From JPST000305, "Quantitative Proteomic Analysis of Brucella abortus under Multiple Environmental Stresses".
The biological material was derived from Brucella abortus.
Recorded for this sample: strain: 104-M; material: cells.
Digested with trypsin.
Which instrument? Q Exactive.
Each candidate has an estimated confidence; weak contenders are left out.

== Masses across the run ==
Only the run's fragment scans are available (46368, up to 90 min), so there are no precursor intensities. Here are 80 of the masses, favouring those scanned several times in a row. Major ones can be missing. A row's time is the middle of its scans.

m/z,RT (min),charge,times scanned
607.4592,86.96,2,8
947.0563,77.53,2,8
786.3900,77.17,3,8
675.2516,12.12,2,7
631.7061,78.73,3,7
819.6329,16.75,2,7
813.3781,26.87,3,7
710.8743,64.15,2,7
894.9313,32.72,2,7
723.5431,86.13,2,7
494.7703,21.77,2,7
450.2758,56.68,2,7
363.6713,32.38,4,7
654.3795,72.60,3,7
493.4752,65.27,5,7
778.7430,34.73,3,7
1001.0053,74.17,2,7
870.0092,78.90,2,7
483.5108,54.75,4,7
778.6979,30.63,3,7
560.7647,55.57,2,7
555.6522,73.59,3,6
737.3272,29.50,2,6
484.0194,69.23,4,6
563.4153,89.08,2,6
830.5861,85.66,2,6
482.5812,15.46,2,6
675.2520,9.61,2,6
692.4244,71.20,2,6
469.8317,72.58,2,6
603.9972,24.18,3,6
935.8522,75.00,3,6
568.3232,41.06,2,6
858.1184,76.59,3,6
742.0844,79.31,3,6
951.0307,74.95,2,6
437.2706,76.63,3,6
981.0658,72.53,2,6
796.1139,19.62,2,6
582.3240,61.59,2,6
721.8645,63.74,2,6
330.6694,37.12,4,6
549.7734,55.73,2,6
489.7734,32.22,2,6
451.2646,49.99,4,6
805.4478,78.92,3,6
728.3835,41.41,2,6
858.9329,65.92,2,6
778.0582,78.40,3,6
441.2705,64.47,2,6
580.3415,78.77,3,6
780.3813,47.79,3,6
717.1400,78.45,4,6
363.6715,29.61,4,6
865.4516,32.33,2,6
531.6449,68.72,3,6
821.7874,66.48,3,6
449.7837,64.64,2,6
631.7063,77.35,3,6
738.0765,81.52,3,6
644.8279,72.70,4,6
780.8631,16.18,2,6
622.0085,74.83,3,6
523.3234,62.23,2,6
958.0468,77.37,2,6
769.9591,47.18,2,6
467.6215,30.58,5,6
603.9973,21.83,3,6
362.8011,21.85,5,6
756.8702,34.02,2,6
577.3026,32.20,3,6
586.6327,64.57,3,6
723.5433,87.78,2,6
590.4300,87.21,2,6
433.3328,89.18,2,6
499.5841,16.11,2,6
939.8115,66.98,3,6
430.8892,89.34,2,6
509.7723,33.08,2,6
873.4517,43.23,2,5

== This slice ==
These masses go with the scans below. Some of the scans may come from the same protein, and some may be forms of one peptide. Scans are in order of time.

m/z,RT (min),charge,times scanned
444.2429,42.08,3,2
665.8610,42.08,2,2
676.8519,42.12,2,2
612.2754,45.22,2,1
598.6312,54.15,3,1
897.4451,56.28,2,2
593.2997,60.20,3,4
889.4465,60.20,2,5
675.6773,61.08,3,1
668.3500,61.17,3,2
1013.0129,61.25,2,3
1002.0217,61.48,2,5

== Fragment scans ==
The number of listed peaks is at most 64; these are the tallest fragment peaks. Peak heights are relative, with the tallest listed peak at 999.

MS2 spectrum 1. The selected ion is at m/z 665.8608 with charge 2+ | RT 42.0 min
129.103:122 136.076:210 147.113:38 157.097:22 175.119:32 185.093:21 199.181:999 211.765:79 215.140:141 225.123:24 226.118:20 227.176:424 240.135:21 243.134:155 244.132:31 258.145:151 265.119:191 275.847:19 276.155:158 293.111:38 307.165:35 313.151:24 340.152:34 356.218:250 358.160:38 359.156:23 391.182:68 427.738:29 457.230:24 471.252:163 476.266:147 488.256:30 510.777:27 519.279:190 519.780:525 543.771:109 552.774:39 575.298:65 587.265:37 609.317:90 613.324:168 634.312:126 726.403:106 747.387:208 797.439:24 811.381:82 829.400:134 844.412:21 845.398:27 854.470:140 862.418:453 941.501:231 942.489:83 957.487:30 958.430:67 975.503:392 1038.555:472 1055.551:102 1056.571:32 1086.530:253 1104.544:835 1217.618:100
Assignments:
199.18 → a(2)
1104.54 → y(9)
519.78 → b(9)-NH3^2+
862.42 → y(7)
227.18 → b(2)
975.50 → y(8)
1086.53 → y(9)-H2O
356.22 → b(3)
747.39 → y(6)
519.28 → y(4)
276.16 → y(2)
243.13 → int. IE
258.15 → y(2)-H2O
215.14 → int. IE-CO
634.31 → y(5)
129.10 → y(1)-H2O
543.77 → y(9)-H2O^2+
1055.55 → b(9)
1217.62 → y(10)
609.32 → y(10)^2+
391.18 → y(3)
552.77 → y(9)^2+
147.11 → y(1)
358.16 → int. EID
340.15 → int. EID-H2O
488.26 → y(8)^2+
957.49 → y(8)-H2O
845.40 → y(7)-NH3
225.12 → int. IE-H2O
457.23 → int. IDLD
359.16 → int. DKD
844.41 → y(7)-H2O
Peptide: IIEIDLDKDEK, probability 0.99

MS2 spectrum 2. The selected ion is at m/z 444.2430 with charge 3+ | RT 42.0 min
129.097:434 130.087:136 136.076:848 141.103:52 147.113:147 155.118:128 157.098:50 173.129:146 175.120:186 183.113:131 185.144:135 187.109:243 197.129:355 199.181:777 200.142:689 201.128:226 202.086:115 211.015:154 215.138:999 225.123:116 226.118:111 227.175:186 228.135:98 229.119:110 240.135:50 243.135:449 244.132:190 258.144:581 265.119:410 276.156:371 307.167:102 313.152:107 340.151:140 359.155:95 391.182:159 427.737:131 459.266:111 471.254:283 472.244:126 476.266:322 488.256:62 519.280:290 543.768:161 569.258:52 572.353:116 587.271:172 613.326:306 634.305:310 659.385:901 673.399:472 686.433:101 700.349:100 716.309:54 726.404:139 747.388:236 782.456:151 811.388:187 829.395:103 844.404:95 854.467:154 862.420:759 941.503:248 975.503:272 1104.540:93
Same neutral mass as scan 1, at another charge and at about the same time. The peaks in common include that scan's y(3), y(4), y(5), y(6), y(7), y(8), y(8)^2+ and y(9).
Assignments:
199.18 → a(2)
862.42 → y(7)
258.14 → y(2)-H2O
276.16 → y(2)
634.31 → y(5)
519.28 → y(4)
975.50 → y(8)
747.39 → y(6)
227.18 → b(2)
543.77 → y(9)-H2O^2+
391.18 → y(3)
147.11 → y(1)
130.09 → y(1)-NH3
472.24 → int. DLDK
844.40 → y(7)-H2O
359.16 → int. DKD
1104.54 → y(9)
488.26 → y(8)^2+
Peptide: IIEIDLDKDEK, probability 0.99

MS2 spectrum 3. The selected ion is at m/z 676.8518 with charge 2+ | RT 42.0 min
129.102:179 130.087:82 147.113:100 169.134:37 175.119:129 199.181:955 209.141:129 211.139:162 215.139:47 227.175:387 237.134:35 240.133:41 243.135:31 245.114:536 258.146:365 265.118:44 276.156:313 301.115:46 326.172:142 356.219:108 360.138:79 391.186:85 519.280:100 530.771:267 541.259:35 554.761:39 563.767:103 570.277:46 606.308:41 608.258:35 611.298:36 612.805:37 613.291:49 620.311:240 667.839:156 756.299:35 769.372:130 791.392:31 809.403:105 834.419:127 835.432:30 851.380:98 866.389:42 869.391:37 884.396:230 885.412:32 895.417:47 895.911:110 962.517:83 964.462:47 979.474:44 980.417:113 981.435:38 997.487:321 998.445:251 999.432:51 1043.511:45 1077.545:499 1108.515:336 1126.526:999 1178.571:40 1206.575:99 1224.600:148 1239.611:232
Against scan 2, this peptide measures about 21.98 Da heavier. Recurring here: that scan's b(2), y(1), y(2), y(3) and y(4). Shifted by that mass: that scan's y(6) to 769.37, y(7) to 884.40, y(8) to 997.49, y(9) to 1126.53.
Assignments:
1126.53 → y(9)
199.18 → a(2)
1077.55 → b(9)
227.18 → b(2)
258.15 → y(2)-H2O
1108.52 → y(9)-H2O
997.49 → y(8)
276.16 → y(2)
530.77 → b(9)-NH3^2+
620.31 → y(10)^2+
1239.61 → y(10)
884.40 → y(7)
129.10 → y(1)-H2O
667.84 → precursor-H2O^2+
769.37 → y(6)
834.42 → b(7)
356.22 → b(3)
563.77 → y(9)^2+
147.11 → y(1)
519.28 → y(4)
1206.58 → b(10)
391.19 → y(3)
962.52 → b(8)
130.09 → y(1)-NH3
215.14 → int. IE-CO
979.47 → y(8)-H2O
866.39 → y(7)-H2O
554.76 → y(9)-H2O^2+
611.30 → y(10)-H2O^2+
243.14 → int. IE
Peptide: IIEIDLDKDEK and a sodium ion in place of a proton (+21.982 Da), position not fixed by the fragments, probability 0.90

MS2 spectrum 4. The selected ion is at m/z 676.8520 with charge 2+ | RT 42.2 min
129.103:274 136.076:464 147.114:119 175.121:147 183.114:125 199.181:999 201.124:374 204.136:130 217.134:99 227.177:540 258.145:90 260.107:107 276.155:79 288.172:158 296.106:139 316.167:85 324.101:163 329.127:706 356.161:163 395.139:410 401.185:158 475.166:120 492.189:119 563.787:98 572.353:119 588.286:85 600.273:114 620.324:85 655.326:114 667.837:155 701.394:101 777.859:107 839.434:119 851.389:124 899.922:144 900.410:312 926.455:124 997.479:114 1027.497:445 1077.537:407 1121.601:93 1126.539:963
Assignments:
199.18 → a(2)
1126.54 → y(9)
227.18 → b(2)
1077.54 → b(9)
129.10 → y(1)-H2O
667.84 → precursor-H2O^2+
147.11 → y(1)
997.48 → y(8)
701.39 → b(6)-H2O
258.15 → y(2)-H2O
276.16 → y(2)
Peptide: IIEIDLDKDEK, carrying a sodium ion in place of a proton (+21.982 Da) at an undetermined site, probability 0.25

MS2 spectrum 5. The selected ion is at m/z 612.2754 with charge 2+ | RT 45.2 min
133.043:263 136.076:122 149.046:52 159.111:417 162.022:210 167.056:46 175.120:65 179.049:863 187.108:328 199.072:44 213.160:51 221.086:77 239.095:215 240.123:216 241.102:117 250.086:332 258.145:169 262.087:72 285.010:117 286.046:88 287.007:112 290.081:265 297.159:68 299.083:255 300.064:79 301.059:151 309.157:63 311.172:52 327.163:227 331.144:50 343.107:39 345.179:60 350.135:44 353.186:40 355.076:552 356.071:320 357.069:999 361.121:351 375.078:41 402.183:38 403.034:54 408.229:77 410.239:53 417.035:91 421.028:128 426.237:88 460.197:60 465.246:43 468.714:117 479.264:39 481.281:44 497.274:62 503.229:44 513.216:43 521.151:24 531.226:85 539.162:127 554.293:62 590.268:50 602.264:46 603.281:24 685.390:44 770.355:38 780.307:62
Assignments:
179.05 → y(1)
159.11 → a(2)
361.12 → y(3)-H2O
250.09 → y(2)
187.11 → b(2)
133.04 → C(cam) immonium
327.16 → b(4)-H2O
258.15 → b(3)
539.16 → y(4)
426.24 → b(5)-H2O
554.29 → b(7)-H2O
780.31 → y(7)
497.27 → b(6)-H2O
345.18 → b(4)
331.14 → int. GLC[Carbamidomethyl]
685.39 → b(8)
402.18 → int. AGLC[Carbamidomethyl]
521.15 → y(4)-H2O
Peptide: SVASVAGLC[Carbamidomethyl]EAC[Carbamidomethyl], probability 0.99

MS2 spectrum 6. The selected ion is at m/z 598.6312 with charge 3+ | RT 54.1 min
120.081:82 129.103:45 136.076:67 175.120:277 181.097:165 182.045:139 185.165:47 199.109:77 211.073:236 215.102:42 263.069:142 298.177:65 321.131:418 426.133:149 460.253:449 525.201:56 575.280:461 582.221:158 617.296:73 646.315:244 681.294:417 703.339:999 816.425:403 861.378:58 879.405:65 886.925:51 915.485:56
Assignments:
703.34 → y(7)
575.28 → y(5)
460.25 → y(4)
681.29 → b(6)
816.43 → y(8)
175.12 → y(1)
646.32 → y(6)
181.10 → int. PT-H2O
582.22 → b(5)
426.13 → b(3)
263.07 → b(2)
199.11 → int. PT
617.30 → b(6)-CH4SO
136.08 → Y immonium
879.41 → b(8)
298.18 → int. VPT
861.38 → b(8)-H2O
915.49 → y(9)
525.20 → b(4)
Peptide: DM[Oxidation]YVGVPTVIGAN[Deamidated]GVER, probability 0.99

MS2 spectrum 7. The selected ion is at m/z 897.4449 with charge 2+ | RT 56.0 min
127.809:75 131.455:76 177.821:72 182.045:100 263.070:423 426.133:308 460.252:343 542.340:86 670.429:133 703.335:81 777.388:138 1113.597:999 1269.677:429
The same neutral mass as scan 6, at another charge, but 2 min later. The peaks in common include scan 6's b(2), b(3), y(4) and y(7).
Assignments:
1113.60 → y(11)
1269.68 → y(13)
263.07 → b(2)
460.25 → y(4)
426.13 → b(3)
703.34 → y(7)
Peptide: DM[Oxidation]YVGVPTVIGAN[Deamidated]GVER, probability 0.90

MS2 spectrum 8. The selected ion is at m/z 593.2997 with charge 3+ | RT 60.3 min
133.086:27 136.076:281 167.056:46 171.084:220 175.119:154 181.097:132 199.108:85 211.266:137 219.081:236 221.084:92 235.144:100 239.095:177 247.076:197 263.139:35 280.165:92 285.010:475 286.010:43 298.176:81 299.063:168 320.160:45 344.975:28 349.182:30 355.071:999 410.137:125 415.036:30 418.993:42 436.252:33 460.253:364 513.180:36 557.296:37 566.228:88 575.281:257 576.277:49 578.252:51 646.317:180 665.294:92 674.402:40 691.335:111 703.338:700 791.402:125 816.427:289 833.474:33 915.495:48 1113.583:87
Relative to scan 6, the neutral mass is about 15.99 Da lighter. Shared peaks include that scan's y(1), y(4), y(5), y(6), y(7), y(8) and y(9). Moved by the same mass: scan 6's b(2) to 247.08, b(3) to 410.14, b(5) to 566.23, b(6) to 665.29.
Assignments:
703.34 → y(7)
460.25 → y(4)
816.43 → y(8)
136.08 → Y immonium
575.28 → y(5)
219.08 → a(2)
247.08 → b(2)
646.32 → y(6)
175.12 → y(1)
181.10 → int. PT-H2O
410.14 → b(3)
235.14 → int. YV-CO
665.29 → b(6)
280.17 → int. VPT-H2O
566.23 → b(5)
1113.58 → y(11)
199.11 → int. PT
298.18 → int. VPT
915.50 → y(9)
320.16 → int. YVG
557.30 → y(11)^2+
263.14 → int. YV
Peptide: DMYVGVPTVIGAN[Deamidated]GVER, probability 0.99

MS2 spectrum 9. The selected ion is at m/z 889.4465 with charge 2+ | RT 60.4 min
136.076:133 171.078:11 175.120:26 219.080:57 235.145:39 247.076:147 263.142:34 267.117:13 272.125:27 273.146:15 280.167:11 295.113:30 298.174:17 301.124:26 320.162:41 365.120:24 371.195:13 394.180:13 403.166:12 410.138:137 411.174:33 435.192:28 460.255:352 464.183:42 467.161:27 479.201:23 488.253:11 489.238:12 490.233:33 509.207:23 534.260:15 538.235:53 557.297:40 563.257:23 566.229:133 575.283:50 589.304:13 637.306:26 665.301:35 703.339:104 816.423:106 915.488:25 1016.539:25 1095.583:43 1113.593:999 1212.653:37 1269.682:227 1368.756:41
The same neutral mass as scan 8, at another charge and at about the same time. The peaks in common include that scan's y(1), y(4), y(5), y(7), y(8), y(9), y(11) and y(11)^2+.
Assignments:
1113.59 → y(11)
460.26 → y(4)
1269.68 → y(13)
247.08 → b(2)
410.14 → b(3)
566.23 → b(5)
136.08 → Y immonium
816.42 → y(8)
703.34 → y(7)
219.08 → a(2)
538.24 → a(5)
575.28 → y(5)
1095.58 → y(11)-H2O
320.16 → int. YVG
1368.76 → y(14)
557.30 → y(11)^2+
235.15 → int. YV-CO
1212.65 → y(12)
665.30 → b(6)
263.14 → int. YV
295.11 → int. MY
272.13 → int. N[Deamidated]GV
175.12 → y(1)
637.31 → a(6)
915.49 → y(9)
1016.54 → y(10)
509.21 → b(4)
298.17 → int. VPT
267.12 → int. MY-CO
394.18 → int. MYV
280.17 → int. VPT-H2O
Peptide: DMYVGVPTVIGAN[Deamidated]GVER, probability 0.98

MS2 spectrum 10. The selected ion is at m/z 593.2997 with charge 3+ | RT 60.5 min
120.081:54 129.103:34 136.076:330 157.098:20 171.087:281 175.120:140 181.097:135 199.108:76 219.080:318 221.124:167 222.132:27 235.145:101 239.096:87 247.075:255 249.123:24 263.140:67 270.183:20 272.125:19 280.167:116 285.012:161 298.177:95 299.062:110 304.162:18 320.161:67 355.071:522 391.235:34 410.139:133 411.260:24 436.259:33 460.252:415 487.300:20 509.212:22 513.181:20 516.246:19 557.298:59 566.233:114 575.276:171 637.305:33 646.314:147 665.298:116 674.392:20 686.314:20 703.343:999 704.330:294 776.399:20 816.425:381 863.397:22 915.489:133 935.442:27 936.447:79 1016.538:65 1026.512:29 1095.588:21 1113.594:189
The same precursor as scan 8 and at about the same time. The peaks in common include that scan's y(4), y(5), y(6), y(7), y(8), y(9), y(11) and y(11)^2+.
Assignments:
703.34 → y(7)
460.25 → y(4)
816.43 → y(8)
136.08 → Y immonium
219.08 → a(2)
247.08 → b(2)
1113.59 → y(11)
575.28 → y(5)
646.31 → y(6)
175.12 → y(1)
181.10 → int. PT-H2O
915.49 → y(9)
410.14 → b(3)
280.17 → int. VPT-H2O
665.30 → b(6)
566.23 → b(5)
235.15 → int. YV-CO
298.18 → int. VPT
199.11 → int. PT
263.14 → int. YV
320.16 → int. YVG
1016.54 → y(10)
557.30 → y(11)^2+
129.10 → int. VG-CO
637.31 → a(6)
411.26 → int. PTVI
863.40 → b(8)
509.21 → b(4)
1095.59 → y(11)-H2O
157.10 → int. VG
686.31 → y(7)-NH3
270.18 → int. VIG
272.13 → int. N[Deamidated]GV
304.16 → y(2)
Peptide: DMYVGVPTVIGAN[Deamidated]GVER, probability 0.99

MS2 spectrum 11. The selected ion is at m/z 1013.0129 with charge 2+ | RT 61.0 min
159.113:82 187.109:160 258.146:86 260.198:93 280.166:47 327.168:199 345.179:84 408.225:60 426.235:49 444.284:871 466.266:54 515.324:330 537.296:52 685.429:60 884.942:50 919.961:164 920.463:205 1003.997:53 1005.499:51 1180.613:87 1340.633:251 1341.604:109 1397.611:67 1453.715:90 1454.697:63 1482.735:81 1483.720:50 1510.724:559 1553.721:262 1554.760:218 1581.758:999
Against scan 5, this peptide measures about 801.47 Da heavier. The peaks in common include that scan's b(2), b(3) and b(4). Moved by the same mass: scan 5's y(4) to 1340.63 (y(12) here).
Assignments:
1581.76 → b(16)
444.28 → y(4)
1510.72 → b(15)
515.32 → y(5)
1340.63 → y(12)
920.46 → y(18)^2+ 13C
327.17 → b(4)-H2O
919.96 → y(18)^2+
187.11 → b(2)
260.20 → y(2)
1453.72 → y(13)
1180.61 → y(11)
258.15 → b(3)
345.18 → b(4)
159.11 → a(2)
1397.61 → b(14)
685.43 → y(7)
1004.00 → precursor-H2O^2+
426.24 → b(5)-H2O
Peptide: SVASVAGLC[Carbamidomethyl]EAC[Carbamidomethyl]IGIAPSLK with a sodium ion in place of a proton (+21.982 Da); the site is not settled, probability 0.90

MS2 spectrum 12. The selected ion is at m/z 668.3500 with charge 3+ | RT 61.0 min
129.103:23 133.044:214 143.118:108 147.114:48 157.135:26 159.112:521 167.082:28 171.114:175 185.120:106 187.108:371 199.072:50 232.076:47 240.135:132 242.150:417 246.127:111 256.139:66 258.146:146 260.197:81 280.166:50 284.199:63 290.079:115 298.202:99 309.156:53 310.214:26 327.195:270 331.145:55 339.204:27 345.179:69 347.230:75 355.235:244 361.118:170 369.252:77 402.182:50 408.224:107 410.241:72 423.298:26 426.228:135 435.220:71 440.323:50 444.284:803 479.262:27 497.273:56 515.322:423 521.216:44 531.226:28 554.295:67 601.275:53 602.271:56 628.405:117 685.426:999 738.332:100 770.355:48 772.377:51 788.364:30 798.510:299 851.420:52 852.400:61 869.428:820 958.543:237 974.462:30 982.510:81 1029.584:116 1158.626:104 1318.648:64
Compared with scan 11, the neutral mass is about 21.98 Da lighter. Recurring here: scan 11's b(2), b(3), b(4), y(2), y(4), y(5) and y(7). Shifted by that mass: that scan's y(11) to 1158.63, y(12) to 1318.65.
Assignments:
685.43 → y(7)
444.28 → y(4)
159.11 → a(2)
515.32 → y(5)
187.11 → b(2)
798.51 → y(8)
958.54 → y(9)
133.04 → C(cam) immonium
361.12 → int. C[Carbamidomethyl]EA
258.15 → b(3)
240.14 → b(3)-H2O
628.41 → y(6)
1029.58 → y(10)
290.08 → int. C[Carbamidomethyl]E
1158.63 → y(11)
260.20 → y(2)
347.23 → y(3)
345.18 → b(4)
554.30 → b(7)-H2O
1318.65 → y(12)
284.20 → int. IGI
497.27 → b(6)-H2O
331.15 → int. GLC[Carbamidomethyl]
402.18 → int. AGLC[Carbamidomethyl]
147.11 → y(1)
232.08 → int. AC[Carbamidomethyl]
974.46 → b(10)
339.20 → int. GIAP
129.10 → y(1)-H2O
Peptide: SVASVAGLC[Carbamidomethyl]EAC[Carbamidomethyl]IGIAPSLK, probability 0.99
Likely co-fragmented peptide: AVALLPGGFNQHL, 2+, precursor 668.87. Ions: b(2) 171.11, b(3) 242.15, b(4) 355.24, y(7) 772.38, y(8) 869.43, y(9) 982.51

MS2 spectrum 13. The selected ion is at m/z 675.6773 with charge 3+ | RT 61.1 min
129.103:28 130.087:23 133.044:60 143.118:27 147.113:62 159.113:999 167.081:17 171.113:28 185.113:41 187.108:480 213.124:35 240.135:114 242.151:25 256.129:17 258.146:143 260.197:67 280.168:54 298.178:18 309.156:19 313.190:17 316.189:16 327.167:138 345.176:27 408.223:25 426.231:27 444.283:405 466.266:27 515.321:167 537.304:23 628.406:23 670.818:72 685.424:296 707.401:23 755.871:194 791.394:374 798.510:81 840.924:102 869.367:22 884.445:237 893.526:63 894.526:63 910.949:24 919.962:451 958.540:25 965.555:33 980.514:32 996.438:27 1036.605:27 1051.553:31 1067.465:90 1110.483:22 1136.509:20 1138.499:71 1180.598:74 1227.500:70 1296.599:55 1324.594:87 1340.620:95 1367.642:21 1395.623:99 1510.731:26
The same neutral mass as scan 11, in a different charge state and at about the same time. The peaks in common include scan 11's b(3), b(4), y(2), y(4), y(5), y(7), y(11) and y(18)^2+.
Assignments:
159.11 → a(2)
187.11 → b(2)
919.96 → y(18)^2+
444.28 → y(4)
791.39 → y(15)^2+
685.42 → y(7)
884.45 → y(17)^2+
755.87 → y(14)^2+
515.32 → y(5)
258.15 → b(3)
327.17 → b(4)-H2O
240.14 → b(3)-H2O
840.92 → y(16)^2+
1340.62 → b(13)
1067.47 → b(11)
798.51 → y(8)
1180.60 → y(11)
670.82 → y(12)^2+
1227.50 → b(12)
260.20 → y(2)
147.11 → y(1)
133.04 → C(cam) immonium
280.17 → int. PSL-H2O
129.10 → y(1)-H2O
171.11 → int. VA
143.12 → int. VA-CO
345.18 → b(4)
996.44 → b(10)
426.23 → b(5)-H2O
1510.73 → y(14)
958.54 → y(9)
242.15 → int. AGL
910.95 → y(18)-H2O^2+
628.41 → y(6)
130.09 → y(1)-NH3
298.18 → int. PSL
256.13 → int. APS
Peptide: SVASVAGLC[Carbamidomethyl]EAC[Carbamidomethyl]IGIAPSLK and a sodium ion in place of a proton (+21.982 Da), position not fixed by the fragments, probability 0.90

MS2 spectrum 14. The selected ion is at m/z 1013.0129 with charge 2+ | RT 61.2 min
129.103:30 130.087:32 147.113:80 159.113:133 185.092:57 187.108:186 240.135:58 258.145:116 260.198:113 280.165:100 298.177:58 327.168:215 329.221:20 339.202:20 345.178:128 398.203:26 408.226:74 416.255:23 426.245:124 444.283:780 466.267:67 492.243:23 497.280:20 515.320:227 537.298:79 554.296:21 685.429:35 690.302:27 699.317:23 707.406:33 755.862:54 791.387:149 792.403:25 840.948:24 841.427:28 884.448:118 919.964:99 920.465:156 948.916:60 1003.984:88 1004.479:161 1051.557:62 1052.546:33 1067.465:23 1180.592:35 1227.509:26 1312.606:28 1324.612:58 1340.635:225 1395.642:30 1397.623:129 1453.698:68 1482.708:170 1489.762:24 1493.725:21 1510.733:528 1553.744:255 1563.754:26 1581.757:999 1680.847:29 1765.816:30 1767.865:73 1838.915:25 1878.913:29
Same precursor as scan 11 and at about the same time. The peaks in common include scan 11's y(2), y(4), y(5), y(7), y(11), y(12), y(13) and y(18)^2+.
Assignments:
1581.76 → b(16)
444.28 → y(4)
1510.73 → y(14)
1553.74 → a(16)
515.32 → y(5)
1340.64 → y(12)
327.17 → b(4)-H2O
187.11 → b(2)
1004.48 → precursor-NH3^2+
920.47 → y(18)^2+ 13C
791.39 → y(15)^2+
159.11 → a(2)
1397.62 → b(14)
345.18 → b(4)
884.45 → y(17)^2+
258.15 → b(3)
260.20 → y(2)
280.17 → int. PSL-H2O
919.96 → y(18)^2+
147.11 → y(1)
1767.87 → y(17)
1453.70 → y(13)
240.14 → b(3)-H2O
298.18 → int. PSL
185.09 → int. PS
755.86 → y(14)^2+
685.43 → y(7)
1180.59 → y(11)
130.09 → y(1)-NH3
129.10 → y(1)-H2O
1765.82 → b(18)
1878.91 → b(19)
1680.85 → y(16)
1563.75 → b(16)-H2O
1227.51 → b(12)
1838.92 → y(18)
1067.47 → b(11)
554.30 → b(7)-H2O
1493.73 → y(14)-NH3
329.22 → y(3)-H2O
339.20 → int. GIAP
497.28 → b(6)-H2O
Peptide: SVASVAGLC[Carbamidomethyl]EAC[Carbamidomethyl]IGIAPSLK, carrying a sodium ion in place of a proton (+21.982 Da) at an undetermined site, probability 0.90

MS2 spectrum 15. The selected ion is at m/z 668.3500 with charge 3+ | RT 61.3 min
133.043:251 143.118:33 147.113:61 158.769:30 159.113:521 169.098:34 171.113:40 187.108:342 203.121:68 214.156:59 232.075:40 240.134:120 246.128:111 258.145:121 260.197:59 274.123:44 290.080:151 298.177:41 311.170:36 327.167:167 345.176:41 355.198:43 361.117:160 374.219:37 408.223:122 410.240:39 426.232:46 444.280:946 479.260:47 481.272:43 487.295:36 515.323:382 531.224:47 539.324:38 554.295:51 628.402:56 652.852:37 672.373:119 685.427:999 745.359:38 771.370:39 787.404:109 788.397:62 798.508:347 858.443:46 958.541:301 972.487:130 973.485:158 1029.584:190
The same precursor as scan 12 and at about the same time. Recurring here: scan 12's y(2), y(4), y(5), y(6), y(7), y(8), y(9) and y(10).
Assignments:
685.43 → y(7)
444.28 → y(4)
159.11 → a(2)
515.32 → y(5)
798.51 → y(8)
187.11 → b(2)
958.54 → y(9)
133.04 → C(cam) immonium
1029.58 → y(10)
327.17 → b(4)-H2O
361.12 → int. C[Carbamidomethyl]EA
290.08 → int. C[Carbamidomethyl]E
258.15 → b(3)
240.13 → b(3)-H2O
246.13 → int. LC[Carbamidomethyl]-CO
147.11 → y(1)
260.20 → y(2)
628.40 → y(6)
554.30 → b(7)-H2O
426.23 → b(5)-H2O
274.12 → int. LC[Carbamidomethyl]
345.18 → b(4)
298.18 → int. PSL
171.11 → int. VA
232.08 → int. AC[Carbamidomethyl]
169.10 → b(2)-H2O
143.12 → int. VA-CO
Peptide: SVASVAGLC[Carbamidomethyl]EAC[Carbamidomethyl]IGIAPSLK, probability 0.99
Likely co-fragmented peptide: MVEQSVAAIVNADNALAQR, 3+, precursor 667.35. Ions: b(7) 745.36, y(7) 787.40, y(8) 858.44, y(9) 972.49

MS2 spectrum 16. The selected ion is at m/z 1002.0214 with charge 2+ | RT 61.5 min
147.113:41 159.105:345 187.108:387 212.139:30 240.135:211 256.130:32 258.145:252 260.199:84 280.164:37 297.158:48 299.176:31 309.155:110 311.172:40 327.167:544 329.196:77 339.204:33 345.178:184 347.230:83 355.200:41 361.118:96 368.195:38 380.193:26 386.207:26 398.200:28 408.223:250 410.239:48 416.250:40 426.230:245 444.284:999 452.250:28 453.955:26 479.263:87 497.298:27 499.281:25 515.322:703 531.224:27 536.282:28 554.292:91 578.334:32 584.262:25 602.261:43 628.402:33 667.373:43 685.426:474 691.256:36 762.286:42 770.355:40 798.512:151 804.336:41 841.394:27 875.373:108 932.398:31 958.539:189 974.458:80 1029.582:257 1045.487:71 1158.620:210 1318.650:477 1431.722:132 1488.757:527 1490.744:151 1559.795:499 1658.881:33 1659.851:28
The same neutral mass as scan 12, in a different charge state and at about the same time. The peaks in common include that scan's y(5), y(6), y(7), y(8), y(9), y(10), y(11) and y(12).
Assignments:
444.28 → y(4)
515.32 → y(5)
327.17 → b(4)-H2O
1488.76 → y(14)
1559.80 → y(15)
1318.65 → y(12)
685.43 → y(7)
187.11 → b(2)
1029.58 → y(10)
258.15 → b(3)
426.23 → b(5)-H2O
240.14 → b(3)-H2O
1158.62 → y(11)
958.54 → y(9)
345.18 → b(4)
798.51 → y(8)
1431.72 → y(13)
361.12 → int. C[Carbamidomethyl]EA
554.29 → b(7)-H2O
260.20 → y(2)
347.23 → y(3)
974.46 → b(10)
1045.49 → b(11)
667.37 → b(8)-H2O
147.11 → y(1)
1658.88 → y(16)
628.40 → y(6)
339.20 → int. GIAP
256.13 → int. APS
Peptide: SVASVAGLC[Carbamidomethyl]EAC[Carbamidomethyl]IGIAPSLK, probability 0.99

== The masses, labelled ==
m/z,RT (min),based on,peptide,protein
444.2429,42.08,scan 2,IIEIDLDKDEK,mdh
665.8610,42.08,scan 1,IIEIDLDKDEK,mdh
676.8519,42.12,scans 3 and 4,IIEIDLDKDEK with a sodium ion in place of a proton (+21.982 Da) (unlocalised),mdh
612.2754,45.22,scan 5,SVASVAGLC[Carbamidomethyl]EAC[Carbamidomethyl],mdh
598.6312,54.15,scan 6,DM[Oxidation]YVGVPTVIGAN[Deamidated]GVER,mdh
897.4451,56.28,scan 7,DM[Oxidation]YVGVPTVIGAN[Deamidated]GVER,mdh
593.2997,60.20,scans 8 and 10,DMYVGVPTVIGAN[Deamidated]GVER,mdh
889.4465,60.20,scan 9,DMYVGVPTVIGAN[Deamidated]GVER,mdh
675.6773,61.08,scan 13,"SVASVAGLC[Carbamidomethyl]EAC[Carbamidomethyl]IGIAPSLK, carrying a sodium ion in place of a proton (+21.982 Da) at an undetermined site",mdh
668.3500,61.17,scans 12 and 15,SVASVAGLC[Carbamidomethyl]EAC[Carbamidomethyl]IGIAPSLK,mdh
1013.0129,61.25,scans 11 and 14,"SVASVAGLC[Carbamidomethyl]EAC[Carbamidomethyl]IGIAPSLK and a sodium ion in place of a proton (+21.982 Da), position not fixed by the fragments",mdh
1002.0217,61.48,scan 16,SVASVAGLC[Carbamidomethyl]EAC[Carbamidomethyl]IGIAPSLK,mdh

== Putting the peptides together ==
- Scans 1, 2, 3, 5, 6, 7, 8, 9, 10, 11, 12, 13, 14, 15 and 16: 4 peptides of Malate dehydrogenase (mdh, Q57AX1). These scans cover residues 268-295 and 301-320 of its 320 residues. Scan 4 may belong here too.